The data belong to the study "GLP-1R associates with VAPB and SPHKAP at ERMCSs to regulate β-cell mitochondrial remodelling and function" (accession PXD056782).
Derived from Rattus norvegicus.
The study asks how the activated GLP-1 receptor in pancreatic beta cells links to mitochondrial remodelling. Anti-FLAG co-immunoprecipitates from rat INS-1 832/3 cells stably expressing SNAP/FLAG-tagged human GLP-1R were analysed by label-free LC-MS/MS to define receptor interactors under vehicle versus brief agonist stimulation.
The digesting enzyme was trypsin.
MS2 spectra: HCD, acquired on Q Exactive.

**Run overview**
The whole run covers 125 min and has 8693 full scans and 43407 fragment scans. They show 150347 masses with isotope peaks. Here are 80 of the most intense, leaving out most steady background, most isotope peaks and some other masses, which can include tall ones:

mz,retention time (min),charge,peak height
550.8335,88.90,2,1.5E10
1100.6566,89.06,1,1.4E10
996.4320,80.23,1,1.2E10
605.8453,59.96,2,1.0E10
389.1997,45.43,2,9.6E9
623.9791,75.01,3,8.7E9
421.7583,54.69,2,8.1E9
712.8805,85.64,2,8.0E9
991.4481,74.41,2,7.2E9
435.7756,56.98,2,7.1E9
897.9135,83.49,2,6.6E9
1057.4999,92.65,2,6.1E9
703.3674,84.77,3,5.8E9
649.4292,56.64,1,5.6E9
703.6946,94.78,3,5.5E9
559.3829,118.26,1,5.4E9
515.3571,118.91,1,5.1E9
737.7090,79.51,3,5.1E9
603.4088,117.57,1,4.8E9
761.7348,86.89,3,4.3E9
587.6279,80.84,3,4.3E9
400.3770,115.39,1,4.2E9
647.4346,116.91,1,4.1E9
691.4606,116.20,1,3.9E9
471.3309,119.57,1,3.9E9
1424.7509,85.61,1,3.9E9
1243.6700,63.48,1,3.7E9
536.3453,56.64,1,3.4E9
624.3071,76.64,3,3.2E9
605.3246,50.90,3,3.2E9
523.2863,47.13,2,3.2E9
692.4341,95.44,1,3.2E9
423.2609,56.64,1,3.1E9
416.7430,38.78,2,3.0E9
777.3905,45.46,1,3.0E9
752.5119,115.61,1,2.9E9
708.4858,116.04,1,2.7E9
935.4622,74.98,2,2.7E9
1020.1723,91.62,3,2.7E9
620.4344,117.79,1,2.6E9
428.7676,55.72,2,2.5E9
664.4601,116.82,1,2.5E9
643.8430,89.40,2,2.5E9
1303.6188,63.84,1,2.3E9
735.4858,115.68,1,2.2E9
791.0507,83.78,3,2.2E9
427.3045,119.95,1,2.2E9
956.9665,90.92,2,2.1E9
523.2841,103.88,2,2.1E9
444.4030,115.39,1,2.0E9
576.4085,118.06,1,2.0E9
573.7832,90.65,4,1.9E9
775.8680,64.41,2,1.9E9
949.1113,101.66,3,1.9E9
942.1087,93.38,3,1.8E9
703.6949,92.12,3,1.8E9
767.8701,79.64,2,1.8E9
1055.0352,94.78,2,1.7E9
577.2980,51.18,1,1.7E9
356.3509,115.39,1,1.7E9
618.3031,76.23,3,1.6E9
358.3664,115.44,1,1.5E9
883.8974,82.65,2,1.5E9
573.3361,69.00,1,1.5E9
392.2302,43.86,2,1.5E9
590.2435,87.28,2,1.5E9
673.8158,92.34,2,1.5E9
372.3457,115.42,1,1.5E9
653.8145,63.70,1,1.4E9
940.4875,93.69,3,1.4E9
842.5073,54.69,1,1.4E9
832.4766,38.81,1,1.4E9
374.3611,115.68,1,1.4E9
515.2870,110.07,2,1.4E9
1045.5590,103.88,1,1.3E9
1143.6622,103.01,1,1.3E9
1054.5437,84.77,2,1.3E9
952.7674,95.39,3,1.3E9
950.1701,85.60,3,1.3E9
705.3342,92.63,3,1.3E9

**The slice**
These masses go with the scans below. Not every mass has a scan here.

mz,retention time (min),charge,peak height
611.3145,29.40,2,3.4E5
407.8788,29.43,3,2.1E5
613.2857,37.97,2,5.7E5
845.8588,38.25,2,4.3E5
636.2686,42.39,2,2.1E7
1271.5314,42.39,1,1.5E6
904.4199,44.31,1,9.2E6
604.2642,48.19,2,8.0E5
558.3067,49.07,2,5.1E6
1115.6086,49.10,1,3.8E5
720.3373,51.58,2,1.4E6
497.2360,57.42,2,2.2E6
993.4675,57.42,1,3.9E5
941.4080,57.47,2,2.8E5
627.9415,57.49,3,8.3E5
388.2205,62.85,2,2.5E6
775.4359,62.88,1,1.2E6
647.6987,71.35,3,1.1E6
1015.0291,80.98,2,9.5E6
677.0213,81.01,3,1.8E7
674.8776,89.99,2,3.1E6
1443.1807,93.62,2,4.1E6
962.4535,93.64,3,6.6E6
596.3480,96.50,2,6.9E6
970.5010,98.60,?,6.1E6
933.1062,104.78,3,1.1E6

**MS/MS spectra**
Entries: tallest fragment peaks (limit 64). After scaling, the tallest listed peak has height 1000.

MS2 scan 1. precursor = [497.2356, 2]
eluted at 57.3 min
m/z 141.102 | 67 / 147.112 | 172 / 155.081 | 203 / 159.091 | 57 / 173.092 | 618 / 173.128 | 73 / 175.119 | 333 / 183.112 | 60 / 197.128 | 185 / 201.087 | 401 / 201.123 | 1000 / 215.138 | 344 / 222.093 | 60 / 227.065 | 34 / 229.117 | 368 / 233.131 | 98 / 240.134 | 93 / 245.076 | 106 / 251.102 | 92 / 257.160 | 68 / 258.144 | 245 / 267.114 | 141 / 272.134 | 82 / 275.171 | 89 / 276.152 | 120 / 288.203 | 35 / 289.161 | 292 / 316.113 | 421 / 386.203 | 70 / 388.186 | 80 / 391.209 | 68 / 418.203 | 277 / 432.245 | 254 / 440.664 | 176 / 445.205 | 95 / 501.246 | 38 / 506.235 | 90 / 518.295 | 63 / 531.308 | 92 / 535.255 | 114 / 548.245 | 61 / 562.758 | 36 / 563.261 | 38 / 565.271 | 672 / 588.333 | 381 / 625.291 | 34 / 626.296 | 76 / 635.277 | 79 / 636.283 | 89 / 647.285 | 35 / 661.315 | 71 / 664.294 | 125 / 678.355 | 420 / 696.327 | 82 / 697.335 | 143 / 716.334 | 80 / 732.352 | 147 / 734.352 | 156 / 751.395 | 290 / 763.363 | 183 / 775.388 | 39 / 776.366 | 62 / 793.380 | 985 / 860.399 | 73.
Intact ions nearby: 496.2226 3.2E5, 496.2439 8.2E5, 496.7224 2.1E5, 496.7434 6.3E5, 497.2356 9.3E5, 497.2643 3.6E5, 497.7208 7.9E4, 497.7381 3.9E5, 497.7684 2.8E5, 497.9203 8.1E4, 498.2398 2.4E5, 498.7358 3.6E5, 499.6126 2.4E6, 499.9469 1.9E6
Match: AEDLFENR - 99%
Matched peaks:
m/z 141.102 | 67 none / 147.112 | 172 none / 155.081 | 203 none / 159.091 | 57 none / 173.092 | 618 a2 / 173.128 | 73 none / 175.119 | 333 y1 / 183.112 | 60 none / 197.128 | 185 none / 201.087 | 401 b2 / 201.123 | 1000 internal-DL-CO / 215.138 | 344 none / 222.093 | 60 none / 227.065 | 34 internal-ED-H2O / 229.117 | 368 internal-DL / 233.131 | 98 none / 240.134 | 93 none / 245.076 | 106 internal-ED / 251.102 | 92 none / 257.160 | 68 none / 258.144 | 245 none / 267.114 | 141 none / 272.134 | 82 y2-NH3 / 275.171 | 89 none / 276.152 | 120 none / 288.203 | 35 none / 289.161 | 292 y2 / 316.113 | 421 b3 / 386.203 | 70 none / 388.186 | 80 y6-H2O^2+ / 391.209 | 68 none / 418.203 | 277 y3 / 432.245 | 254 none / 440.664 | 176 none / 445.205 | 95 none / 501.246 | 38 none / 506.235 | 90 none / 518.295 | 63 none / 531.308 | 92 none / 535.255 | 114 none / 548.245 | 61 y4-NH3 / 562.758 | 36 none / 563.261 | 38 none / 565.271 | 672 y4 / 588.333 | 381 none / 625.291 | 34 none / 626.296 | 76 none / 635.277 | 79 none / 636.283 | 89 none / 647.285 | 35 none / 661.315 | 71 none / 664.294 | 125 none / 678.355 | 420 y5 / 696.327 | 82 none / 697.335 | 143 none / 716.334 | 80 none / 732.352 | 147 none / 734.352 | 156 none / 751.395 | 290 none / 763.363 | 183 none / 775.388 | 39 none / 776.366 | 62 none / 793.380 | 985 y6 / 860.399 | 73 none.

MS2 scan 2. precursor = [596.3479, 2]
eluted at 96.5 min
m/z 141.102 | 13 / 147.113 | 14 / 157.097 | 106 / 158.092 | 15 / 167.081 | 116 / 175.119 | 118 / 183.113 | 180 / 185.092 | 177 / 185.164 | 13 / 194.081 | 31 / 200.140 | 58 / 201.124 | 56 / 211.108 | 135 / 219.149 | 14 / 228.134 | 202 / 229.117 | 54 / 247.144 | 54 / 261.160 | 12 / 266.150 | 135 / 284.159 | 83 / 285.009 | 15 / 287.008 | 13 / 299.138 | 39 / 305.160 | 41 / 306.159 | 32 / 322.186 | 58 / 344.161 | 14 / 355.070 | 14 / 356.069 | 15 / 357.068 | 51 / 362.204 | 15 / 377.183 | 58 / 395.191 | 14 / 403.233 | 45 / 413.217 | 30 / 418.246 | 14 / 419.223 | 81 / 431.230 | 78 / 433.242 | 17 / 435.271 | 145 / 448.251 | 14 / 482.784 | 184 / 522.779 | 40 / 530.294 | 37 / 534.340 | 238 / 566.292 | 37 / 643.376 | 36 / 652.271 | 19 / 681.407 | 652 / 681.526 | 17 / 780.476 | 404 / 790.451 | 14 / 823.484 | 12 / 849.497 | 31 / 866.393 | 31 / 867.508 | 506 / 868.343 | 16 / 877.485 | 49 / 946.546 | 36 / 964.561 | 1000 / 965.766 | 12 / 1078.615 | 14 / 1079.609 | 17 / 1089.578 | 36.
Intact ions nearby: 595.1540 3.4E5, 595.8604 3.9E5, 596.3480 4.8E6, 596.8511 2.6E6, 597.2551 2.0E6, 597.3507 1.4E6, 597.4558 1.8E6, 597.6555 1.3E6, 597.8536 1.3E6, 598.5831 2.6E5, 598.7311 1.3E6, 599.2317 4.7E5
Match: LNPSVFVIFR - 99%
Matched peaks:
m/z 141.102 | 13 none / 147.113 | 14 none / 157.097 | 106 internal-PS-CO / 158.092 | 15 y1-NH3 / 167.081 | 116 internal-PS-H2O / 175.119 | 118 y1 / 183.113 | 180 none / 185.092 | 177 internal-PS / 185.164 | 13 none / 194.081 | 31 none / 200.140 | 58 a2 / 201.124 | 56 none / 211.108 | 135 b2-NH3 / 219.149 | 14 internal-VF-CO / 228.134 | 202 b2 / 229.117 | 54 none / 247.144 | 54 internal-VF / 261.160 | 12 internal-IF / 266.150 | 135 internal-PSV-H2O / 284.159 | 83 internal-PSV / 285.009 | 15 none / 287.008 | 13 none / 299.138 | 39 none / 305.160 | 41 y2-NH3 / 306.159 | 32 none / 322.186 | 58 y2 / 344.161 | 14 none / 355.070 | 14 none / 356.069 | 15 none / 357.068 | 51 none / 362.204 | 15 none / 377.183 | 58 none / 395.191 | 14 b4-NH3 / 403.233 | 45 none / 413.217 | 30 none / 418.246 | 14 y3-NH3 / 419.223 | 81 none / 431.230 | 78 internal-PSVF / 433.242 | 17 internal-SVFV / 435.271 | 145 y3 / 448.251 | 14 none / 482.784 | 184 y8^2+ / 522.779 | 40 none / 530.294 | 37 internal-PSVFV / 534.340 | 238 y4 / 566.292 | 37 none / 643.376 | 36 internal-PSVFVI / 652.271 | 19 none / 681.407 | 652 y5 / 681.526 | 17 none / 780.476 | 404 y6 / 790.451 | 14 none / 823.484 | 12 none / 849.497 | 31 y7-H2O / 866.393 | 31 none / 867.508 | 506 y7 / 868.343 | 16 none / 877.485 | 49 none / 946.546 | 36 y8-H2O / 964.561 | 1000 y8 / 965.766 | 12 none / 1078.615 | 14 none / 1079.609 | 17 none / 1089.578 | 36 none.

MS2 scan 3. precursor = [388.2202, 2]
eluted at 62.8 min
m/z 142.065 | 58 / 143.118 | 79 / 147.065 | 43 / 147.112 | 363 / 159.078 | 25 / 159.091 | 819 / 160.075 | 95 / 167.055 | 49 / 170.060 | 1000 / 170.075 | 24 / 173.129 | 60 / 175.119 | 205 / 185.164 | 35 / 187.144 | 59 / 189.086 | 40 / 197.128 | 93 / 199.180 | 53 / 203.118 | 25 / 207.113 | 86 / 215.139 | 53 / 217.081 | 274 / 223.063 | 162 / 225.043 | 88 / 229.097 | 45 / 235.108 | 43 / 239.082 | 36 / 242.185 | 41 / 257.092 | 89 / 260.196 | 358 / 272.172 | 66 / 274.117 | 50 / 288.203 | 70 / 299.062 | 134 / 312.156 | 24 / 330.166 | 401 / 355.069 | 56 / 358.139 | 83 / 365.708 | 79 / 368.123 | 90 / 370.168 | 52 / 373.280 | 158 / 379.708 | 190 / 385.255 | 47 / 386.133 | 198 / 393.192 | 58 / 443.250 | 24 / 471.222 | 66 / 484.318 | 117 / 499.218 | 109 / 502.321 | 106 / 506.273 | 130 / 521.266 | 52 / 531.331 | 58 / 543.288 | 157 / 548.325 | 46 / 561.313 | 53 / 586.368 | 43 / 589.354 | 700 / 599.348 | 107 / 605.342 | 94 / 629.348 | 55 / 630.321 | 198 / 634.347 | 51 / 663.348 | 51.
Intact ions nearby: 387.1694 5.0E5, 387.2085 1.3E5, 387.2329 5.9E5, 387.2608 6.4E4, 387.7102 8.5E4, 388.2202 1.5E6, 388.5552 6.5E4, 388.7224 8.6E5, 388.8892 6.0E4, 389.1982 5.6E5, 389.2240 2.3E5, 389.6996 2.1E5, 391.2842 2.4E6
Match: IGCELLK - 85%
Matched peaks:
m/z 142.065 | 58 none / 143.118 | 79 a2 / 147.065 | 43 none / 147.112 | 363 y1 / 159.078 | 25 none / 159.091 | 819 none / 160.075 | 95 none / 167.055 | 49 none / 170.060 | 1000 none / 170.075 | 24 none / 173.129 | 60 none / 175.119 | 205 none / 185.164 | 35 none / 187.144 | 59 none / 189.086 | 40 none / 197.128 | 93 none / 199.180 | 53 none / 203.118 | 25 none / 207.113 | 86 none / 215.139 | 53 none / 217.081 | 274 none / 223.063 | 162 none / 225.043 | 88 none / 229.097 | 45 none / 235.108 | 43 none / 239.082 | 36 none / 242.185 | 41 y2-H2O / 257.092 | 89 none / 260.196 | 358 y2 / 272.172 | 66 none / 274.117 | 50 none / 288.203 | 70 none / 299.062 | 134 none / 312.156 | 24 none / 330.166 | 401 none / 355.069 | 56 none / 358.139 | 83 none / 365.708 | 79 none / 368.123 | 90 none / 370.168 | 52 none / 373.280 | 158 y3 / 379.708 | 190 precursor-NH3^2+ / 385.255 | 47 none / 386.133 | 198 none / 393.192 | 58 none / 443.250 | 24 none / 471.222 | 66 none / 484.318 | 117 none / 499.218 | 109 none / 502.321 | 106 y4 / 506.273 | 130 none / 521.266 | 52 none / 531.331 | 58 none / 543.288 | 157 none / 548.325 | 46 none / 561.313 | 53 none / 586.368 | 43 none / 589.354 | 700 none / 599.348 | 107 none / 605.342 | 94 none / 629.348 | 55 none / 630.321 | 198 none / 634.347 | 51 none / 663.348 | 51 none.

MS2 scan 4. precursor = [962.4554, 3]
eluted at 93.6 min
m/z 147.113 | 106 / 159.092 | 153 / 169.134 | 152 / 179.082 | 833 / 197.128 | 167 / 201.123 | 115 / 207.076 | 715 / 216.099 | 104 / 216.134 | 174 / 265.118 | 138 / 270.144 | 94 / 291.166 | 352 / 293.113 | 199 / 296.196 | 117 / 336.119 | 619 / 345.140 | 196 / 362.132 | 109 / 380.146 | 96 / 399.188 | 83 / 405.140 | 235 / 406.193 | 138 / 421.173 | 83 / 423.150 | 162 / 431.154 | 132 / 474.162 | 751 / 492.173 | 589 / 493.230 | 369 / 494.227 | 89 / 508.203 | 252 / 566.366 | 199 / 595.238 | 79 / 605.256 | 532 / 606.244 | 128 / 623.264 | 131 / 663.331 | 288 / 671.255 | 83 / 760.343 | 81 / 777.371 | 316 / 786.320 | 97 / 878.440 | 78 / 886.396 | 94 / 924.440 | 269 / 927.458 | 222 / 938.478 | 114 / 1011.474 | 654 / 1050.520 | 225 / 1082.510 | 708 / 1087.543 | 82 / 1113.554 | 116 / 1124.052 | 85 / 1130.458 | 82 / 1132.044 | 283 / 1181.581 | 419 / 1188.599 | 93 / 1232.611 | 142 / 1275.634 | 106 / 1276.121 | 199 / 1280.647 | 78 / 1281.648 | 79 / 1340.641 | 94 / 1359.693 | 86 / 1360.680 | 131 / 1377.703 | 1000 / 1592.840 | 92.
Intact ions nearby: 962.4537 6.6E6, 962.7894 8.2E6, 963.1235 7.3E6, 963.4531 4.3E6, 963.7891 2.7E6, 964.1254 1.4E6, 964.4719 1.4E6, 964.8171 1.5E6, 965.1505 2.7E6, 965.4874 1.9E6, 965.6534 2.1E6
Match: [+43.0058]-YESSLYSQEYSKPVVASFNGLSDGSK - 90%
Matched peaks:
m/z 147.113 | 106 y1 / 159.092 | 153 none / 169.134 | 152 internal-PV-CO / 179.082 | 833 a1 / 197.128 | 167 internal-PV / 201.123 | 115 internal-SL / 207.076 | 715 b1 / 216.099 | 104 internal-SQ / 216.134 | 174 y2-H2O / 265.118 | 138 internal-EY-CO / 270.144 | 94 none / 291.166 | 352 y3 / 293.113 | 199 internal-EY / 296.196 | 117 internal-PVV / 336.119 | 619 b2 / 345.140 | 196 internal-SQE / 362.132 | 109 internal-EYS-H2O / 380.146 | 96 internal-EYS / 399.188 | 83 none / 405.140 | 235 b3-H2O / 406.193 | 138 y4 / 421.173 | 83 internal-QEY / 423.150 | 162 b3 / 431.154 | 132 none / 474.162 | 751 none / 492.173 | 589 b4-H2O / 493.230 | 369 y5 / 494.227 | 89 none / 508.203 | 252 internal-YSQE / 566.366 | 199 none / 595.238 | 79 none / 605.256 | 532 b5-H2O / 606.244 | 128 none / 623.264 | 131 b5 / 663.331 | 288 y7 / 671.255 | 83 none / 760.343 | 81 y8-NH3 / 777.371 | 316 y8 / 786.320 | 97 b6 / 878.440 | 78 y17^2+ / 886.396 | 94 none / 924.440 | 269 y9 / 927.458 | 222 none / 938.478 | 114 none / 1011.474 | 654 y10 / 1050.520 | 225 y20^2+ / 1082.510 | 708 y11 / 1087.543 | 82 none / 1113.554 | 116 none / 1124.052 | 85 none / 1130.458 | 82 b9 / 1132.044 | 283 y21^2+ / 1181.581 | 419 y12 / 1188.599 | 93 y22^2+ / 1232.611 | 142 none / 1275.634 | 106 y24^2+ / 1276.121 | 199 none / 1280.647 | 78 y13 / 1281.648 | 79 y13 13C / 1340.641 | 94 none / 1359.693 | 86 y14-H2O / 1360.680 | 131 y14-NH3 / 1377.703 | 1000 y14 / 1592.840 | 92 y16.

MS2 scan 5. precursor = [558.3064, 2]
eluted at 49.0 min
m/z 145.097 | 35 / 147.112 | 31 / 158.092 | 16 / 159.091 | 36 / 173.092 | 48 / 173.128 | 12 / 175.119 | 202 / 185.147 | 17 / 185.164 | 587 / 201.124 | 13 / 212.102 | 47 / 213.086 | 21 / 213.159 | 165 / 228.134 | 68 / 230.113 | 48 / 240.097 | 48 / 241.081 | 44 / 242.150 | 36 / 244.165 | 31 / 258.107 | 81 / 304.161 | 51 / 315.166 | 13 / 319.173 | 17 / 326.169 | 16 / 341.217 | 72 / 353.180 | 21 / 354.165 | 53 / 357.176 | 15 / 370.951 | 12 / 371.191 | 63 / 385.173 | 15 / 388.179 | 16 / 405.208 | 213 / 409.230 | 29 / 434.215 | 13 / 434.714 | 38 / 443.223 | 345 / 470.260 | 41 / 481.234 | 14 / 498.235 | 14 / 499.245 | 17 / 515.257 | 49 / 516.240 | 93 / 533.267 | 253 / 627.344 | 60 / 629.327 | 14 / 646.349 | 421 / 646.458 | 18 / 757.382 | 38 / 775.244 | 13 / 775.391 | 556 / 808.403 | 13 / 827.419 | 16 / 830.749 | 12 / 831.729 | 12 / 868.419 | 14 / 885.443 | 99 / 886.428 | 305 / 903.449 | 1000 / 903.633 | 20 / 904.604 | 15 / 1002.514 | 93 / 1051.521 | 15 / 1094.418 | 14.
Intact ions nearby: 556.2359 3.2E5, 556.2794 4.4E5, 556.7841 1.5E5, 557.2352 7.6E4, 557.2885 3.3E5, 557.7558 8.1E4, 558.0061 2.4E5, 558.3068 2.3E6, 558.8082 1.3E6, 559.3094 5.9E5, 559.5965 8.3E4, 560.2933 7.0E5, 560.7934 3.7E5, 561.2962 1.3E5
Match: LVQELQTER - 99%
Matched peaks:
m/z 145.097 | 35 none / 147.112 | 31 none / 158.092 | 16 y1-NH3 / 159.091 | 36 none / 173.092 | 48 none / 173.128 | 12 none / 175.119 | 202 y1 / 185.147 | 17 none / 185.164 | 587 a2 / 201.124 | 13 none / 212.102 | 47 internal-QT-H2O / 213.086 | 21 none / 213.159 | 165 b2 / 228.134 | 68 internal-VQ / 230.113 | 48 internal-QT / 240.097 | 48 internal-QE-H2O / 241.081 | 44 none / 242.150 | 36 internal-LQ / 244.165 | 31 none / 258.107 | 81 internal-QE / 304.161 | 51 y2 / 315.166 | 13 y5-NH3^2+ / 319.173 | 17 none / 326.169 | 16 none / 341.217 | 72 b3 / 353.180 | 21 internal-QEL-H2O / 354.165 | 53 none / 357.176 | 15 internal-VQE / 370.951 | 12 none / 371.191 | 63 internal-QEL / 385.173 | 15 none / 388.179 | 16 y3-NH3 / 405.208 | 213 y3 / 409.230 | 29 none / 434.215 | 13 none / 434.714 | 38 none / 443.223 | 345 y7-H2O^2+ / 470.260 | 41 b4 / 481.234 | 14 none / 498.235 | 14 none / 499.245 | 17 none / 515.257 | 49 y4-H2O / 516.240 | 93 y4-NH3 / 533.267 | 253 y4 / 627.344 | 60 none / 629.327 | 14 y5-NH3 / 646.349 | 421 y5 / 646.458 | 18 none / 757.382 | 38 y6-H2O / 775.244 | 13 none / 775.391 | 556 y6 / 808.403 | 13 none / 827.419 | 16 none / 830.749 | 12 none / 831.729 | 12 none / 868.419 | 14 none / 885.443 | 99 y7-H2O / 886.428 | 305 y7-NH3 / 903.449 | 1000 y7 / 903.633 | 20 none / 904.604 | 15 none / 1002.514 | 93 y8 / 1051.521 | 15 none / 1094.418 | 14 none.

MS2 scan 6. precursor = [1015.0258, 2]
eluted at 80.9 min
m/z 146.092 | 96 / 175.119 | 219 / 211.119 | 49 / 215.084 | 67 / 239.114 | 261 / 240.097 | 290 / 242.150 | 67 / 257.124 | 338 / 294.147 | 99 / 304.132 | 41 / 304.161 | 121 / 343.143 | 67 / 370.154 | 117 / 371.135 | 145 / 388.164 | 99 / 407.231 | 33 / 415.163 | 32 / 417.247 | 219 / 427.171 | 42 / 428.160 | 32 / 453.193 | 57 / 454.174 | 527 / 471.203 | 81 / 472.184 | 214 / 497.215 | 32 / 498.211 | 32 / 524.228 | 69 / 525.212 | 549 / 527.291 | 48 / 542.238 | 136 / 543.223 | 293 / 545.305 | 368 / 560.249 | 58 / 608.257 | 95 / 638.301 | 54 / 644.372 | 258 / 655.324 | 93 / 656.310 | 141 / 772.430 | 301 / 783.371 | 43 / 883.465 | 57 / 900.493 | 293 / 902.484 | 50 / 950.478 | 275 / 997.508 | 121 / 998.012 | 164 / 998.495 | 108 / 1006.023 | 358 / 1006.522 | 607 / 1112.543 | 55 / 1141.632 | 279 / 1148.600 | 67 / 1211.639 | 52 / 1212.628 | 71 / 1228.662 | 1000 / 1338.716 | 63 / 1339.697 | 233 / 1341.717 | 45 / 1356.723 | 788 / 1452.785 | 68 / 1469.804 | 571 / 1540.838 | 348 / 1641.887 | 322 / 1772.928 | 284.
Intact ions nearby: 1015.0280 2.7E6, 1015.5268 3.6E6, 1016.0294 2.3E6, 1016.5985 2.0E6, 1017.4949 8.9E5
Match: QQMTALQSQLQQVQLER - 99%
Matched peaks:
m/z 146.092 | 96 none / 175.119 | 219 y1 / 211.119 | 49 none / 215.084 | 67 none / 239.114 | 261 b2-H2O / 240.097 | 290 b2-NH3 / 242.150 | 67 internal-LQ / 257.124 | 338 b2 / 294.147 | 99 none / 304.132 | 41 internal-MTA / 304.161 | 121 y2 / 343.143 | 67 none / 370.154 | 117 b3-H2O / 371.135 | 145 b3-NH3 / 388.164 | 99 b3 / 407.231 | 33 none / 415.163 | 32 none / 417.247 | 219 y3 / 427.171 | 42 none / 428.160 | 32 none / 453.193 | 57 none / 454.174 | 527 none / 471.203 | 81 b4-H2O / 472.184 | 214 b4-NH3 / 497.215 | 32 none / 498.211 | 32 none / 524.228 | 69 none / 525.212 | 549 none / 527.291 | 48 y4-H2O / 542.238 | 136 b5-H2O / 543.223 | 293 b5-NH3 / 545.305 | 368 y4 / 560.249 | 58 b5 / 608.257 | 95 none / 638.301 | 54 none / 644.372 | 258 y5 / 655.324 | 93 b6-H2O / 656.310 | 141 b6-NH3 / 772.430 | 301 y6 / 783.371 | 43 none / 883.465 | 57 y7-NH3 / 900.493 | 293 y7 / 902.484 | 50 none / 950.478 | 275 none / 997.508 | 121 none / 998.012 | 164 none / 998.495 | 108 none / 1006.023 | 358 precursor-H2O^2+ / 1006.522 | 607 precursor-NH3^2+ / 1112.543 | 55 b10-NH3 / 1141.632 | 279 y9 / 1148.600 | 67 none / 1211.639 | 52 y10-NH3 / 1212.628 | 71 none / 1228.662 | 1000 y10 / 1338.716 | 63 y11-H2O / 1339.697 | 233 y11-NH3 / 1341.717 | 45 none / 1356.723 | 788 y11 / 1452.785 | 68 y12-NH3 / 1469.804 | 571 y12 / 1540.838 | 348 y13 / 1641.887 | 322 y14 / 1772.928 | 284 y15.

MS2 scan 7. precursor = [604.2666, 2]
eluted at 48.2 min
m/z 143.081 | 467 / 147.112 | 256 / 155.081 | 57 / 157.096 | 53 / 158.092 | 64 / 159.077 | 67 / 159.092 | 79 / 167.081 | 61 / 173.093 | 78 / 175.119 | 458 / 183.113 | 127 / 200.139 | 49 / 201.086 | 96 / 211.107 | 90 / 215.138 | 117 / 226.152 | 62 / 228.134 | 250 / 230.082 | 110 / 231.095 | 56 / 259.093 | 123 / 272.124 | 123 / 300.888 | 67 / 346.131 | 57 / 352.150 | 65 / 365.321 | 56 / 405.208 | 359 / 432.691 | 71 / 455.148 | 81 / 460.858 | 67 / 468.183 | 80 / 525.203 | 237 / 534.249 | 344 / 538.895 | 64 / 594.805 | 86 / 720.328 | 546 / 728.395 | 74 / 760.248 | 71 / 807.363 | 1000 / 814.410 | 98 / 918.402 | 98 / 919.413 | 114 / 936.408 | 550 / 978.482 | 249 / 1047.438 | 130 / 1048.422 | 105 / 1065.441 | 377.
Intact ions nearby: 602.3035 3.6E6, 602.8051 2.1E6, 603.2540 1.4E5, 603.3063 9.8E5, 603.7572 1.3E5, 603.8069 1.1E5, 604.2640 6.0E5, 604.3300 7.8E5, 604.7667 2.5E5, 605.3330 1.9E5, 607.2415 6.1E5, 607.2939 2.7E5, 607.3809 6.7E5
Match: AAEESWETER - 99%
Matched peaks:
m/z 143.081 | 467 b2 / 147.112 | 256 none / 155.081 | 57 none / 157.096 | 53 none / 158.092 | 64 y1-NH3 / 159.077 | 67 none / 159.092 | 79 immonium W / 167.081 | 61 none / 173.093 | 78 internal-AE-CO / 175.119 | 458 y1 / 183.113 | 127 none / 200.139 | 49 none / 201.086 | 96 internal-AE / 211.107 | 90 none / 215.138 | 117 none / 226.152 | 62 none / 228.134 | 250 none / 230.082 | 110 none / 231.095 | 56 internal-ET / 259.093 | 123 internal-EE / 272.124 | 123 b3 / 300.888 | 67 none / 346.131 | 57 none / 352.150 | 65 y5-NH3^2+ / 365.321 | 56 none / 405.208 | 359 y3 / 432.691 | 71 none / 455.148 | 81 none / 460.858 | 67 none / 468.183 | 80 none / 525.203 | 237 none / 534.249 | 344 y4 / 538.895 | 64 none / 594.805 | 86 none / 720.328 | 546 y5 / 728.395 | 74 none / 760.248 | 71 none / 807.363 | 1000 y6 / 814.410 | 98 none / 918.402 | 98 y7-H2O / 919.413 | 114 y7-H2O 13C / 936.408 | 550 y7 / 978.482 | 249 none / 1047.438 | 130 y8-H2O / 1048.422 | 105 y8-NH3 / 1065.441 | 377 y8.

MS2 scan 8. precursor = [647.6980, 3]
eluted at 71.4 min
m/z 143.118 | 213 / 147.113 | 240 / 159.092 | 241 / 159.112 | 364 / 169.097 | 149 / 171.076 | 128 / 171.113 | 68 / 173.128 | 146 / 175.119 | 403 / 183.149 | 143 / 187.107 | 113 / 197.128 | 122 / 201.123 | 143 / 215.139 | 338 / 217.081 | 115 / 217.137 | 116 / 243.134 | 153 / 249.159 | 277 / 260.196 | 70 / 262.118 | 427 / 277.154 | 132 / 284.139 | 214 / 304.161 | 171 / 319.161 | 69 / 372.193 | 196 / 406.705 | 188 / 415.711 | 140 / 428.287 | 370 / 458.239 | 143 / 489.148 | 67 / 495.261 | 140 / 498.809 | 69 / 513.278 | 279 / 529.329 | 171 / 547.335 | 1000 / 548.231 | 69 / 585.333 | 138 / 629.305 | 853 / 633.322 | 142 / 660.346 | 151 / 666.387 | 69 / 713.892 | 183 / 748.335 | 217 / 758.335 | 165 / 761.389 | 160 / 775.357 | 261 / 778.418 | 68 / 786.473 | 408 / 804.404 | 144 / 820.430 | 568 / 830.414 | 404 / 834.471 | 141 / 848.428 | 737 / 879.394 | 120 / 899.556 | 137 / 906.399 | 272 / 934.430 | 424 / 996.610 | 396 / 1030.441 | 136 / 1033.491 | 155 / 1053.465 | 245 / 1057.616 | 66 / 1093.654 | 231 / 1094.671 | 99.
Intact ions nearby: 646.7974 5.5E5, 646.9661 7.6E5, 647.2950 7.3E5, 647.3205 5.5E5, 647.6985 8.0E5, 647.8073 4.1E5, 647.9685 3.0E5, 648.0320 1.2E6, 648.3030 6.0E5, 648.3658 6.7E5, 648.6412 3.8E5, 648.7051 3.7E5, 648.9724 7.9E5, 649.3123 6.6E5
Match: RSPATFTSPPIGTVTPALK - 99%
Matched peaks:
m/z 143.118 | 213 none / 147.113 | 240 y1 / 159.092 | 241 none / 159.112 | 364 none / 169.097 | 149 none / 171.076 | 128 none / 171.113 | 68 none / 173.128 | 146 none / 175.119 | 403 none / 183.149 | 143 none / 187.107 | 113 none / 197.128 | 122 none / 201.123 | 143 none / 215.139 | 338 none / 217.081 | 115 none / 217.137 | 116 none / 243.134 | 153 none / 249.159 | 277 none / 260.196 | 70 y2 / 262.118 | 427 none / 277.154 | 132 none / 284.139 | 214 none / 304.161 | 171 none / 319.161 | 69 none / 372.193 | 196 b7-H2O^2+ / 406.705 | 188 none / 415.711 | 140 b8-H2O^2+ / 428.287 | 370 y4 / 458.239 | 143 none / 489.148 | 67 none / 495.261 | 140 none / 498.809 | 69 y10^2+ / 513.278 | 279 b5 / 529.329 | 171 y5 / 547.335 | 1000 y11^2+ / 548.231 | 69 none / 585.333 | 138 none / 629.305 | 853 none / 633.322 | 142 none / 660.346 | 151 b6 / 666.387 | 69 none / 713.892 | 183 none / 748.335 | 217 none / 758.335 | 165 none / 761.389 | 160 b7 / 775.357 | 261 none / 778.418 | 68 none / 786.473 | 408 y8 / 804.404 | 144 none / 820.430 | 568 a8 / 830.414 | 404 b8-H2O / 834.471 | 141 none / 848.428 | 737 b8 / 879.394 | 120 none / 899.556 | 137 y9 / 906.399 | 272 none / 934.430 | 424 none / 996.610 | 396 y10 / 1030.441 | 136 none / 1033.491 | 155 none / 1053.465 | 245 none / 1057.616 | 66 none / 1093.654 | 231 y11 / 1094.671 | 99 none.

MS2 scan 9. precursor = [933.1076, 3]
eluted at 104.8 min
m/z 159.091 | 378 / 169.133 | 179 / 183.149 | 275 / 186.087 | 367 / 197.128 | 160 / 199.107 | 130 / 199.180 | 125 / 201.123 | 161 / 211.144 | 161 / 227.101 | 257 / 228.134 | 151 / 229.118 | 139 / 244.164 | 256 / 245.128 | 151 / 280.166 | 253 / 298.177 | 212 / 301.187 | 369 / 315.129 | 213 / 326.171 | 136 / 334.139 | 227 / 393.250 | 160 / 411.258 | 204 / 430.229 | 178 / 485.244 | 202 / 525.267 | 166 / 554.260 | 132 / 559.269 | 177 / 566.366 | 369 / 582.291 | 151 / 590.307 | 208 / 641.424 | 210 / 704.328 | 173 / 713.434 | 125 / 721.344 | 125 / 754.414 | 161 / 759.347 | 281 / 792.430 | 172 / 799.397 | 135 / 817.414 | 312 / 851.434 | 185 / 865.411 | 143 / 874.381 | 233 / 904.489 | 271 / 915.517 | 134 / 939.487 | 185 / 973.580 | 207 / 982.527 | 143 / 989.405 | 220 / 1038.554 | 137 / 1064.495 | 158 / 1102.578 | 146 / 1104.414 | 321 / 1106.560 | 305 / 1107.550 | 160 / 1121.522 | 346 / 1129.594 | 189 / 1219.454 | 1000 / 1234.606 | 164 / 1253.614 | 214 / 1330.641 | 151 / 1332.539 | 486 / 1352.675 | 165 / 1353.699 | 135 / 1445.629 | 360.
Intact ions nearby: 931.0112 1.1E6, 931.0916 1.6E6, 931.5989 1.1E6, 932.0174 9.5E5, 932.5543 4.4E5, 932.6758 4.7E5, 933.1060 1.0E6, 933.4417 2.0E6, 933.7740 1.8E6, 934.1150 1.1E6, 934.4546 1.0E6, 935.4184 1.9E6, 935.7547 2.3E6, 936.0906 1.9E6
Match: GQEPLGPDALQFVLLDDDDAEEEGPK - 99%
Matched peaks:
m/z 159.091 | 378 none / 169.133 | 179 none / 183.149 | 275 none / 186.087 | 367 b2 / 197.128 | 160 none / 199.107 | 130 none / 199.180 | 125 none / 201.123 | 161 none / 211.144 | 161 none / 227.101 | 257 none / 228.134 | 151 none / 229.118 | 139 none / 244.164 | 256 y2 / 245.128 | 151 none / 280.166 | 253 none / 298.177 | 212 none / 301.187 | 369 y3 / 315.129 | 213 b3 / 326.171 | 136 none / 334.139 | 227 none / 393.250 | 160 none / 411.258 | 204 none / 430.229 | 178 y4 / 485.244 | 202 none / 525.267 | 166 b5 / 554.260 | 132 none / 559.269 | 177 y5 / 566.366 | 369 none / 582.291 | 151 b6 / 590.307 | 208 none / 641.424 | 210 none / 704.328 | 173 none / 713.434 | 125 none / 721.344 | 125 none / 754.414 | 161 none / 759.347 | 281 y7 / 792.430 | 172 none / 799.397 | 135 none / 817.414 | 312 none / 851.434 | 185 none / 865.411 | 143 b9 / 874.381 | 233 y8 / 904.489 | 271 none / 915.517 | 134 none / 939.487 | 185 none / 973.580 | 207 none / 982.527 | 143 none / 989.405 | 220 y9 / 1038.554 | 137 none / 1064.495 | 158 none / 1102.578 | 146 none / 1104.414 | 321 y10 / 1106.560 | 305 b11 / 1107.550 | 160 none / 1121.522 | 346 none / 1129.594 | 189 none / 1219.454 | 1000 y11 / 1234.606 | 164 none / 1253.614 | 214 b12 / 1330.641 | 151 none / 1332.539 | 486 y12 / 1352.675 | 165 b13 / 1353.699 | 135 none / 1445.629 | 360 y13.

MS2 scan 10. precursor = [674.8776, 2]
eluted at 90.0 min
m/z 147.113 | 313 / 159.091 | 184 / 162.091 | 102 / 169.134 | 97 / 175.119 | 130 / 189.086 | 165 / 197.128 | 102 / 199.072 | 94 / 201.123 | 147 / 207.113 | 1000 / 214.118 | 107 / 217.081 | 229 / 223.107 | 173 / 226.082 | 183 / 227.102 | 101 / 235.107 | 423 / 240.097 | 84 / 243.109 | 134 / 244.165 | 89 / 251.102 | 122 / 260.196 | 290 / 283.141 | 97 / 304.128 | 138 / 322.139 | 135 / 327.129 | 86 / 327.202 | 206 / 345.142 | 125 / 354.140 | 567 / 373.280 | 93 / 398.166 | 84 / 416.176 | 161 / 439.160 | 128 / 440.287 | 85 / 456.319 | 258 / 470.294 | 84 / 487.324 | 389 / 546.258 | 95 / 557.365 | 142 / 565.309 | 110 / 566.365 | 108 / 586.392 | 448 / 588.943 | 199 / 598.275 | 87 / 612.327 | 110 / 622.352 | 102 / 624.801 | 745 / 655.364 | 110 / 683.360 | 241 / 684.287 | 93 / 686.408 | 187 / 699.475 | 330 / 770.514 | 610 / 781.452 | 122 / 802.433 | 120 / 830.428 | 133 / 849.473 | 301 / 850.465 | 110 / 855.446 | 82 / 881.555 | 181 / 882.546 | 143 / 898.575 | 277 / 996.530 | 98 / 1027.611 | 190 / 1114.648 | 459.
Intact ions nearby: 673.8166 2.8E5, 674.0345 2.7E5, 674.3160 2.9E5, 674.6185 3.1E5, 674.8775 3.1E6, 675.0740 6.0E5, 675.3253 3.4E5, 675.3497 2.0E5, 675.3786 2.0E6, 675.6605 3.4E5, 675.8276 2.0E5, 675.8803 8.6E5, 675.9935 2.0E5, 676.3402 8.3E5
Match: AYSEQAIVNLLK - 99%
Matched peaks:
m/z 147.113 | 313 y1 / 159.091 | 184 none / 162.091 | 102 none / 169.134 | 97 none / 175.119 | 130 none / 189.086 | 165 internal-SE-CO / 197.128 | 102 none / 199.072 | 94 internal-SE-H2O / 201.123 | 147 none / 207.113 | 1000 a2 / 214.118 | 107 internal-VN / 217.081 | 229 internal-SE / 223.107 | 173 internal-YS-CO / 226.082 | 183 none / 227.102 | 101 none / 235.107 | 423 b2 / 240.097 | 84 none / 243.109 | 134 none / 244.165 | 89 none / 251.102 | 122 internal-YS / 260.196 | 290 y2 / 283.141 | 97 none / 304.128 | 138 b3-H2O / 322.139 | 135 b3 / 327.129 | 86 internal-SEQ-H2O / 327.202 | 206 internal-IVN / 345.142 | 125 internal-SEQ / 354.140 | 567 none / 373.280 | 93 y3 / 398.166 | 84 none / 416.176 | 161 internal-SEQA / 439.160 | 128 none / 440.287 | 85 internal-IVNL / 456.319 | 258 none / 470.294 | 84 y4-NH3 / 487.324 | 389 y4 / 546.258 | 95 none / 557.365 | 142 none / 565.309 | 110 none / 566.365 | 108 none / 586.392 | 448 y5 / 588.943 | 199 none / 598.275 | 87 none / 612.327 | 110 none / 622.352 | 102 none / 624.801 | 745 none / 655.364 | 110 none / 683.360 | 241 none / 684.287 | 93 none / 686.408 | 187 none / 699.475 | 330 y6 / 770.514 | 610 y7 / 781.452 | 122 none / 802.433 | 120 none / 830.428 | 133 none / 849.473 | 301 none / 850.465 | 110 none / 855.446 | 82 none / 881.555 | 181 none / 882.546 | 143 none / 898.575 | 277 y8 / 996.530 | 98 none / 1027.611 | 190 y9 / 1114.648 | 459 y10.

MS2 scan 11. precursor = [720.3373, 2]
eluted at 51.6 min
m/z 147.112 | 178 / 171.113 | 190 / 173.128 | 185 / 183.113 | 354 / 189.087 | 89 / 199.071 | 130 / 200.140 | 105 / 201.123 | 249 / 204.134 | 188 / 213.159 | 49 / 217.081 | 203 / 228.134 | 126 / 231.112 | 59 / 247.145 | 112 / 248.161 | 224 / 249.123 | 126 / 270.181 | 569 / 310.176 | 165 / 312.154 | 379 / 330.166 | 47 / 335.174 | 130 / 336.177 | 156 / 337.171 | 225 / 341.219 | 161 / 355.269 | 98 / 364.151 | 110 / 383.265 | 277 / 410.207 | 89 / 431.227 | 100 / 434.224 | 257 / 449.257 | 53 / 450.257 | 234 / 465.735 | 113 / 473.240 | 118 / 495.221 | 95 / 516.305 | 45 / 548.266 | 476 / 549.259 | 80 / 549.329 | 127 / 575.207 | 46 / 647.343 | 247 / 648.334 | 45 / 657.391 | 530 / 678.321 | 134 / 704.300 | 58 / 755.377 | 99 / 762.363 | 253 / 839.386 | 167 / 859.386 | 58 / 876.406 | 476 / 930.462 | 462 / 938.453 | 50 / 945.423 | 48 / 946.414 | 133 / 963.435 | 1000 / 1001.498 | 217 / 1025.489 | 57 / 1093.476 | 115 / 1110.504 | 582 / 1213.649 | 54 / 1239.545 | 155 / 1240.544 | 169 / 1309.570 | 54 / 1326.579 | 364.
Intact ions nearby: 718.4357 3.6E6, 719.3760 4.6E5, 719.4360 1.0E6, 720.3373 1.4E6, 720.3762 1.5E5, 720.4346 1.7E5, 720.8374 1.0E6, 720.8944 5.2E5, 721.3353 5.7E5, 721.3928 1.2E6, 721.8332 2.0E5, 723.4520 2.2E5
Match: ISEFSNDVNGETK - 99%
Matched peaks:
m/z 147.112 | 178 y1 / 171.113 | 190 none / 173.128 | 185 a2 / 183.113 | 354 b2-H2O / 189.087 | 89 internal-SE-CO / 199.071 | 130 internal-SE-H2O / 200.140 | 105 none / 201.123 | 249 b2 / 204.134 | 188 none / 213.159 | 49 none / 217.081 | 203 internal-SE / 228.134 | 126 none / 231.112 | 59 none / 247.145 | 112 none / 248.161 | 224 y2 / 249.123 | 126 none / 270.181 | 569 none / 310.176 | 165 none / 312.154 | 379 b3-H2O / 330.166 | 47 b3 / 335.174 | 130 none / 336.177 | 156 none / 337.171 | 225 none / 341.219 | 161 none / 355.269 | 98 none / 364.151 | 110 internal-SEF / 383.265 | 277 none / 410.207 | 89 none / 431.227 | 100 none / 434.224 | 257 y4 / 449.257 | 53 none / 450.257 | 234 none / 465.735 | 113 none / 473.240 | 118 none / 495.221 | 95 none / 516.305 | 45 none / 548.266 | 476 y5 / 549.259 | 80 none / 549.329 | 127 none / 575.207 | 46 none / 647.343 | 247 y6 / 648.334 | 45 none / 657.391 | 530 none / 678.321 | 134 none / 704.300 | 58 none / 755.377 | 99 none / 762.363 | 253 y7 / 839.386 | 167 none / 859.386 | 58 y8-NH3 / 876.406 | 476 y8 / 930.462 | 462 none / 938.453 | 50 none / 945.423 | 48 y9-H2O / 946.414 | 133 y9-NH3 / 963.435 | 1000 y9 / 1001.498 | 217 none / 1025.489 | 57 none / 1093.476 | 115 y10-NH3 / 1110.504 | 582 y10 / 1213.649 | 54 none / 1239.545 | 155 y11 / 1240.544 | 169 y11 13C / 1309.570 | 54 none / 1326.579 | 364 y12.

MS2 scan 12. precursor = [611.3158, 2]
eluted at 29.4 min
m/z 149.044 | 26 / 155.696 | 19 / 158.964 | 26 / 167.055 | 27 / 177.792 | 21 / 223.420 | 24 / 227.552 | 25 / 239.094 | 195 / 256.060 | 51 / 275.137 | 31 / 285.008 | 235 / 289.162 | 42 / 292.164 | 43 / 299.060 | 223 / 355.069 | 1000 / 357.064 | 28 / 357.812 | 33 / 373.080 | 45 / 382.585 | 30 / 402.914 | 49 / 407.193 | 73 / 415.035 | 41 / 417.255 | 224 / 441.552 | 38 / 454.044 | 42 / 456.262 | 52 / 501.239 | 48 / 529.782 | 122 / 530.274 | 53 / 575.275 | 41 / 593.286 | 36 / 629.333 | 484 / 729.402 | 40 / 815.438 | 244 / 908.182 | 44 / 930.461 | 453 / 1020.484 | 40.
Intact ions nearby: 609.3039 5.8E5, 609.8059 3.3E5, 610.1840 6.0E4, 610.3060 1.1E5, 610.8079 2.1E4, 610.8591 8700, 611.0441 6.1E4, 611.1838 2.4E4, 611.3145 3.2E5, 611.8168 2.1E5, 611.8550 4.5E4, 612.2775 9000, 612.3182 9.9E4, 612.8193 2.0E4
Match: YKDSVPDNRK - 99%
Matched peaks:
m/z 149.044 | 26 none / 155.696 | 19 none / 158.964 | 26 none / 167.055 | 27 none / 177.792 | 21 none / 223.420 | 24 none / 227.552 | 25 none / 239.094 | 195 none / 256.060 | 51 none / 275.137 | 31 b2-NH3 / 285.008 | 235 none / 289.162 | 42 none / 292.164 | 43 b2 / 299.060 | 223 none / 355.069 | 1000 none / 357.064 | 28 none / 357.812 | 33 none / 373.080 | 45 none / 382.585 | 30 none / 402.914 | 49 none / 407.193 | 73 b3 / 415.035 | 41 none / 417.255 | 224 y3 / 441.552 | 38 none / 454.044 | 42 none / 456.262 | 52 none / 501.239 | 48 none / 529.782 | 122 y9^2+ / 530.274 | 53 none / 575.275 | 41 b5-H2O / 593.286 | 36 b5 / 629.333 | 484 y5 / 729.402 | 40 none / 815.438 | 244 y7 / 908.182 | 44 none / 930.461 | 453 y8 / 1020.484 | 40 none.

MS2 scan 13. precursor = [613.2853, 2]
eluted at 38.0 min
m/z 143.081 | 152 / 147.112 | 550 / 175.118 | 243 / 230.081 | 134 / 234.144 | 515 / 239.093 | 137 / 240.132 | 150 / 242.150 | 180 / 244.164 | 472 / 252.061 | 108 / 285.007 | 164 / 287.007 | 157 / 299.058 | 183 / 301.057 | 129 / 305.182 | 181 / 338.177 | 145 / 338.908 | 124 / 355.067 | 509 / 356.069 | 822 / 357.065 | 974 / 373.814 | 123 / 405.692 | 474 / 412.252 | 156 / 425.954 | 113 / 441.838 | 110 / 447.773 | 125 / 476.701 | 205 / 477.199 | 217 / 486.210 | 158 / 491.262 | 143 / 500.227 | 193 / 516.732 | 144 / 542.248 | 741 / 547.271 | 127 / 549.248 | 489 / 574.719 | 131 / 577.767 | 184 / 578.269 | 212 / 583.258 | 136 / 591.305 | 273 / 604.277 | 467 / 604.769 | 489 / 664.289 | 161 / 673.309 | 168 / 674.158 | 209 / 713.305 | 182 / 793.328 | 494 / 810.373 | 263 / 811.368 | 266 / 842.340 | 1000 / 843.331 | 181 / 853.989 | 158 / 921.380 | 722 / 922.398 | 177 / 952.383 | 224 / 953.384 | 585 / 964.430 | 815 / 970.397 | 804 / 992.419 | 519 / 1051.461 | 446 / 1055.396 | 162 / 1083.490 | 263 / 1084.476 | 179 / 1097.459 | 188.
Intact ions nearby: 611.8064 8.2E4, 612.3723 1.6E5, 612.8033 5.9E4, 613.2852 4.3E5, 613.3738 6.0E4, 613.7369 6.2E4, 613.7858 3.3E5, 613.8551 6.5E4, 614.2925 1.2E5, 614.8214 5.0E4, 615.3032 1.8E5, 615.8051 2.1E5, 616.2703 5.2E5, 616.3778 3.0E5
Match: AALQEEEQASK plus a sodium ion in place of a proton (+21.982 Da), site not determined - 90%
Matched peaks:
m/z 143.081 | 152 b2 / 147.112 | 550 y1 / 175.118 | 243 none / 230.081 | 134 none / 234.144 | 515 y2 / 239.093 | 137 none / 240.132 | 150 none / 242.150 | 180 internal-LQ / 244.164 | 472 none / 252.061 | 108 none / 285.007 | 164 none / 287.007 | 157 none / 299.058 | 183 none / 301.057 | 129 none / 305.182 | 181 y3 / 338.177 | 145 none / 338.908 | 124 none / 355.067 | 509 none / 356.069 | 822 none / 357.065 | 974 none / 373.814 | 123 none / 405.692 | 474 none / 412.252 | 156 none / 425.954 | 113 none / 441.838 | 110 none / 447.773 | 125 none / 476.701 | 205 y8-H2O^2+ / 477.199 | 217 y8-NH3^2+ / 486.210 | 158 none / 491.262 | 143 none / 500.227 | 193 none / 516.732 | 144 none / 542.248 | 741 y9^2+ / 547.271 | 127 none / 549.248 | 489 none / 574.719 | 131 none / 577.767 | 184 y10^2+ / 578.269 | 212 y10^2+ 13C / 583.258 | 136 none / 591.305 | 273 none / 604.277 | 467 precursor-H2O^2+ / 604.769 | 489 precursor-NH3^2+ / 664.289 | 161 b6 / 673.309 | 168 none / 674.158 | 209 none / 713.305 | 182 y6 / 793.328 | 494 b7 / 810.373 | 263 none / 811.368 | 266 none / 842.340 | 1000 y7 / 843.331 | 181 none / 853.989 | 158 none / 921.380 | 722 b8 / 922.398 | 177 none / 952.383 | 224 y8-H2O / 953.384 | 585 y8-NH3 / 964.430 | 815 a9 / 970.397 | 804 y8 / 992.419 | 519 b9 / 1051.461 | 446 none / 1055.396 | 162 none / 1083.490 | 263 y9 / 1084.476 | 179 none / 1097.459 | 188 none.

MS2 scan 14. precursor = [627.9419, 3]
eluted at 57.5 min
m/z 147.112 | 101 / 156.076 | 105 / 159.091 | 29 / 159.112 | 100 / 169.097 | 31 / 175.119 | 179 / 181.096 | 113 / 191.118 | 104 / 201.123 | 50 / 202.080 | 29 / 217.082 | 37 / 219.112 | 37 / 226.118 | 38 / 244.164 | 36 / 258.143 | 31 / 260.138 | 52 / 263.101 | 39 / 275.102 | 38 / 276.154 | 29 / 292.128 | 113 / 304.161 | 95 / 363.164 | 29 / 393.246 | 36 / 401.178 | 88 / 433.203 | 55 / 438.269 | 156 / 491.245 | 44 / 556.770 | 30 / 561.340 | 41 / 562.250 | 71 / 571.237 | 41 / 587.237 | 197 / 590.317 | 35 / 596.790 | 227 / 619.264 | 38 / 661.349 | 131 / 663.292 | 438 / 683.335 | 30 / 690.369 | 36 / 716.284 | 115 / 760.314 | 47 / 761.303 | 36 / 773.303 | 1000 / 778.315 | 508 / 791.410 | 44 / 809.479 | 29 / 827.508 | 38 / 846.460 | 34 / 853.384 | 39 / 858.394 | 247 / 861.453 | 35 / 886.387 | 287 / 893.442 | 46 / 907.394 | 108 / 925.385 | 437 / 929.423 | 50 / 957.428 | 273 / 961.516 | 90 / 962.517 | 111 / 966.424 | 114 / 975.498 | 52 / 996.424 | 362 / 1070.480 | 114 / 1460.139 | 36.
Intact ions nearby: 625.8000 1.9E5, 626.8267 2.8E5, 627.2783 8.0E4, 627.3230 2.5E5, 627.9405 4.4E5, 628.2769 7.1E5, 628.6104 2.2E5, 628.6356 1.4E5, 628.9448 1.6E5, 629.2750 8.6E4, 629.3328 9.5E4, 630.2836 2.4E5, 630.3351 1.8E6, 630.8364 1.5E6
Match: REDGEEGIAFDTEEER - 99%
Matched peaks:
m/z 147.112 | 101 none / 156.076 | 105 none / 159.091 | 29 none / 159.112 | 100 none / 169.097 | 31 none / 175.119 | 179 y1 / 181.096 | 113 none / 191.118 | 104 internal-AF-CO / 201.123 | 50 none / 202.080 | 29 none / 217.082 | 37 internal-DT / 219.112 | 37 internal-AF / 226.118 | 38 none / 244.164 | 36 none / 258.143 | 31 none / 260.138 | 52 none / 263.101 | 39 internal-FD / 275.102 | 38 none / 276.154 | 29 none / 292.128 | 113 none / 304.161 | 95 y2 / 363.164 | 29 none / 393.246 | 36 none / 401.178 | 88 b3 / 433.203 | 55 y3 / 438.269 | 156 none / 491.245 | 44 none / 556.770 | 30 none / 561.340 | 41 none / 562.250 | 71 y4 / 571.237 | 41 none / 587.237 | 197 b5 / 590.317 | 35 none / 596.790 | 227 none / 619.264 | 38 none / 661.349 | 131 none / 663.292 | 438 y5 / 683.335 | 30 none / 690.369 | 36 none / 716.284 | 115 b6 / 760.314 | 47 y6-H2O / 761.303 | 36 none / 773.303 | 1000 b7 / 778.315 | 508 y6 / 791.410 | 44 none / 809.479 | 29 none / 827.508 | 38 none / 846.460 | 34 none / 853.384 | 39 none / 858.394 | 247 a8 / 861.453 | 35 none / 886.387 | 287 b8 / 893.442 | 46 none / 907.394 | 108 none / 925.385 | 437 y7 / 929.423 | 50 a9 / 957.428 | 273 b9 / 961.516 | 90 none / 962.517 | 111 none / 966.424 | 114 none / 975.498 | 52 none / 996.424 | 362 y8 / 1070.480 | 114 none / 1460.139 | 36 none.

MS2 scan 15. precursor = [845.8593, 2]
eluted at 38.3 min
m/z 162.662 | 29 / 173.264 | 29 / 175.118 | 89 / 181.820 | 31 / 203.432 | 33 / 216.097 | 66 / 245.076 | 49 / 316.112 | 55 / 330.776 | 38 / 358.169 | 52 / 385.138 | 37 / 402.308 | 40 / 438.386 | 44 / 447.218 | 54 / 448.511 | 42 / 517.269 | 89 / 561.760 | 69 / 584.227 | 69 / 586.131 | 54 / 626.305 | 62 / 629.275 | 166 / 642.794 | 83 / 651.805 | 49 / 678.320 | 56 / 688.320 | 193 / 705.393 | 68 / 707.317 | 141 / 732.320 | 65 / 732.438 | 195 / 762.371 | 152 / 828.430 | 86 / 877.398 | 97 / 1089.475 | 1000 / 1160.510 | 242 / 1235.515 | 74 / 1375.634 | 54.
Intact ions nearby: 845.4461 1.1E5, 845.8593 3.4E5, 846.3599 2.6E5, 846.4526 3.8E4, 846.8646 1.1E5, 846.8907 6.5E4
Match: EDASQAPDDSASPTGSR - 99%
Matched peaks:
m/z 162.662 | 29 none / 173.264 | 29 none / 175.118 | 89 y1 / 181.820 | 31 none / 203.432 | 33 none / 216.097 | 66 internal-SQ / 245.076 | 49 b2 / 316.112 | 55 b3 / 330.776 | 38 none / 358.169 | 52 internal-ASQA / 385.138 | 37 b4-H2O / 402.308 | 40 none / 438.386 | 44 none / 447.218 | 54 none / 448.511 | 42 none / 517.269 | 89 y5 / 561.760 | 69 none / 584.227 | 69 b6-H2O / 586.131 | 54 none / 626.305 | 62 none / 629.275 | 166 none / 642.794 | 83 none / 651.805 | 49 none / 678.320 | 56 none / 688.320 | 193 none / 705.393 | 68 none / 707.317 | 141 none / 732.320 | 65 none / 732.438 | 195 none / 762.371 | 152 y8 / 828.430 | 86 none / 877.398 | 97 y9 / 1089.475 | 1000 y11 / 1160.510 | 242 y12 / 1235.515 | 74 none / 1375.634 | 54 none.

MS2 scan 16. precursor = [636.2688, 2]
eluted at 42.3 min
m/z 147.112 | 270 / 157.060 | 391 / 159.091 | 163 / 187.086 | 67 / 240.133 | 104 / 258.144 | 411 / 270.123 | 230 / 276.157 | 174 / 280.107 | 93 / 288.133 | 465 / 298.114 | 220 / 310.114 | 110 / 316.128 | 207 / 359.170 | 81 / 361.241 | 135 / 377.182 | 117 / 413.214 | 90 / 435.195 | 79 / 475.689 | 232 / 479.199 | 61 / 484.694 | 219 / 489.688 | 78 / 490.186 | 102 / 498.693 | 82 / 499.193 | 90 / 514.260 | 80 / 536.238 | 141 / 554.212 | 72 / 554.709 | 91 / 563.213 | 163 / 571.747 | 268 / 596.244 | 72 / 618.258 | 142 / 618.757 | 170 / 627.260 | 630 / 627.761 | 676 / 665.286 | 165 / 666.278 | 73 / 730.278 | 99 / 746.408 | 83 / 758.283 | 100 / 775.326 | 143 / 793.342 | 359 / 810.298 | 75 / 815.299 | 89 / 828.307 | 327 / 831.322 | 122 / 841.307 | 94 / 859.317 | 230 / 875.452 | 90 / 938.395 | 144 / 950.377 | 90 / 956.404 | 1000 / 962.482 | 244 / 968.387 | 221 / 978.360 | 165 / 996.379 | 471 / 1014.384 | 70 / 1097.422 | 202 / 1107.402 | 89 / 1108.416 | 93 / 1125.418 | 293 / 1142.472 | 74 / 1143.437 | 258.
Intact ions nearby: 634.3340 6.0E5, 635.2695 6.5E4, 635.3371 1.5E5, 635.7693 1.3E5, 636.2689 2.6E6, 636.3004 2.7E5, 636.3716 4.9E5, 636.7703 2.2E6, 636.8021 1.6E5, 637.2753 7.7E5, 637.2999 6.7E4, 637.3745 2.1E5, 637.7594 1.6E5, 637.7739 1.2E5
Match: EWYQETHEK with a sodium ion in place of a proton (+21.982 Da) (unlocalised) - 90%
Matched peaks:
m/z 147.112 | 270 y1 / 157.060 | 391 none / 159.091 | 163 immonium W / 187.086 | 67 none / 240.133 | 104 none / 258.144 | 411 y2-H2O / 270.123 | 230 none / 276.157 | 174 y2 / 280.107 | 93 none / 288.133 | 465 a2 / 298.114 | 220 b2-H2O / 310.114 | 110 none / 316.128 | 207 b2 / 359.170 | 81 none / 361.241 | 135 none / 377.182 | 117 none / 413.214 | 90 y3 / 435.195 | 79 none / 475.689 | 232 none / 479.199 | 61 none / 484.694 | 219 none / 489.688 | 78 b7-H2O^2+ / 490.186 | 102 b7-NH3^2+ / 498.693 | 82 b7^2+ / 499.193 | 90 b7^2+ 13C / 514.260 | 80 y4 / 536.238 | 141 none / 554.212 | 72 b8-H2O^2+ / 554.709 | 91 b8-NH3^2+ / 563.213 | 163 b8^2+ / 571.747 | 268 y8^2+ / 596.244 | 72 none / 618.258 | 142 none / 618.757 | 170 none / 627.260 | 630 precursor-H2O^2+ / 627.761 | 676 precursor-NH3^2+ / 665.286 | 165 y5 / 666.278 | 73 none / 730.278 | 99 a5 / 746.408 | 83 none / 758.283 | 100 b5 / 775.326 | 143 y6-H2O / 793.342 | 359 y6 / 810.298 | 75 none / 815.299 | 89 none / 828.307 | 327 none / 831.322 | 122 a6 / 841.307 | 94 b6-H2O / 859.317 | 230 b6 / 875.452 | 90 none / 938.395 | 144 y7-H2O / 950.377 | 90 none / 956.404 | 1000 y7 / 962.482 | 244 none / 968.387 | 221 a7 / 978.360 | 165 b7-H2O / 996.379 | 471 b7 / 1014.384 | 70 none / 1097.422 | 202 a8 / 1107.402 | 89 b8-H2O / 1108.416 | 93 b8-H2O 13C / 1125.418 | 293 b8 / 1142.472 | 74 y8 / 1143.437 | 258 none.

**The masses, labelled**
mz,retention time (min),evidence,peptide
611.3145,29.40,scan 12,YKDSVPDNRK
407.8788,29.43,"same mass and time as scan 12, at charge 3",YKDSVPDNRK
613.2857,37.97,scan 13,AALQEEEQASK with a sodium ion in place of a proton (+21.982 Da); the site is not settled
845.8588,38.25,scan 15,EDASQAPDDSASPTGSR
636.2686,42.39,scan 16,EWYQETHEK + a sodium ion in place of a proton (+21.982 Da) (site open)
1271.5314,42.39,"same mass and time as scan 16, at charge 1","EWYQETHEK and a sodium ion in place of a proton (+21.982 Da), position not fixed by the fragments"
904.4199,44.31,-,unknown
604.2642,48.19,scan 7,AAEESWETER
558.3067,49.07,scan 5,LVQELQTER
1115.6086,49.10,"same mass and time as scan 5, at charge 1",LVQELQTER
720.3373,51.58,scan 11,ISEFSNDVNGETK
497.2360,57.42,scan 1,AEDLFENR
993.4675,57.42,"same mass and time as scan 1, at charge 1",AEDLFENR
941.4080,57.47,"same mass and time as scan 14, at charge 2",REDGEEGIAFDTEEER
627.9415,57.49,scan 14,REDGEEGIAFDTEEER
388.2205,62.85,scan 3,IGCELLK
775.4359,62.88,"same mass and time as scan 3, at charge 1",IGCELLK
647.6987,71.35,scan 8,RSPATFTSPPIGTVTPALK
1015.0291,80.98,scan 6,QQMTALQSQLQQVQLER
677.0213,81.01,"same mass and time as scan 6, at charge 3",QQMTALQSQLQQVQLER
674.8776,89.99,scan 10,AYSEQAIVNLLK
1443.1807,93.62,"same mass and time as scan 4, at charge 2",[+43.0058]-YESSLYSQEYSKPVVASFNGLSDGSK
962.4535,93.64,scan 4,[+43.0058]-YESSLYSQEYSKPVVASFNGLSDGSK
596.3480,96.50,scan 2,LNPSVFVIFR
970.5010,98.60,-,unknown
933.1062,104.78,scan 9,GQEPLGPDALQFVLLDDDDAEEEGPK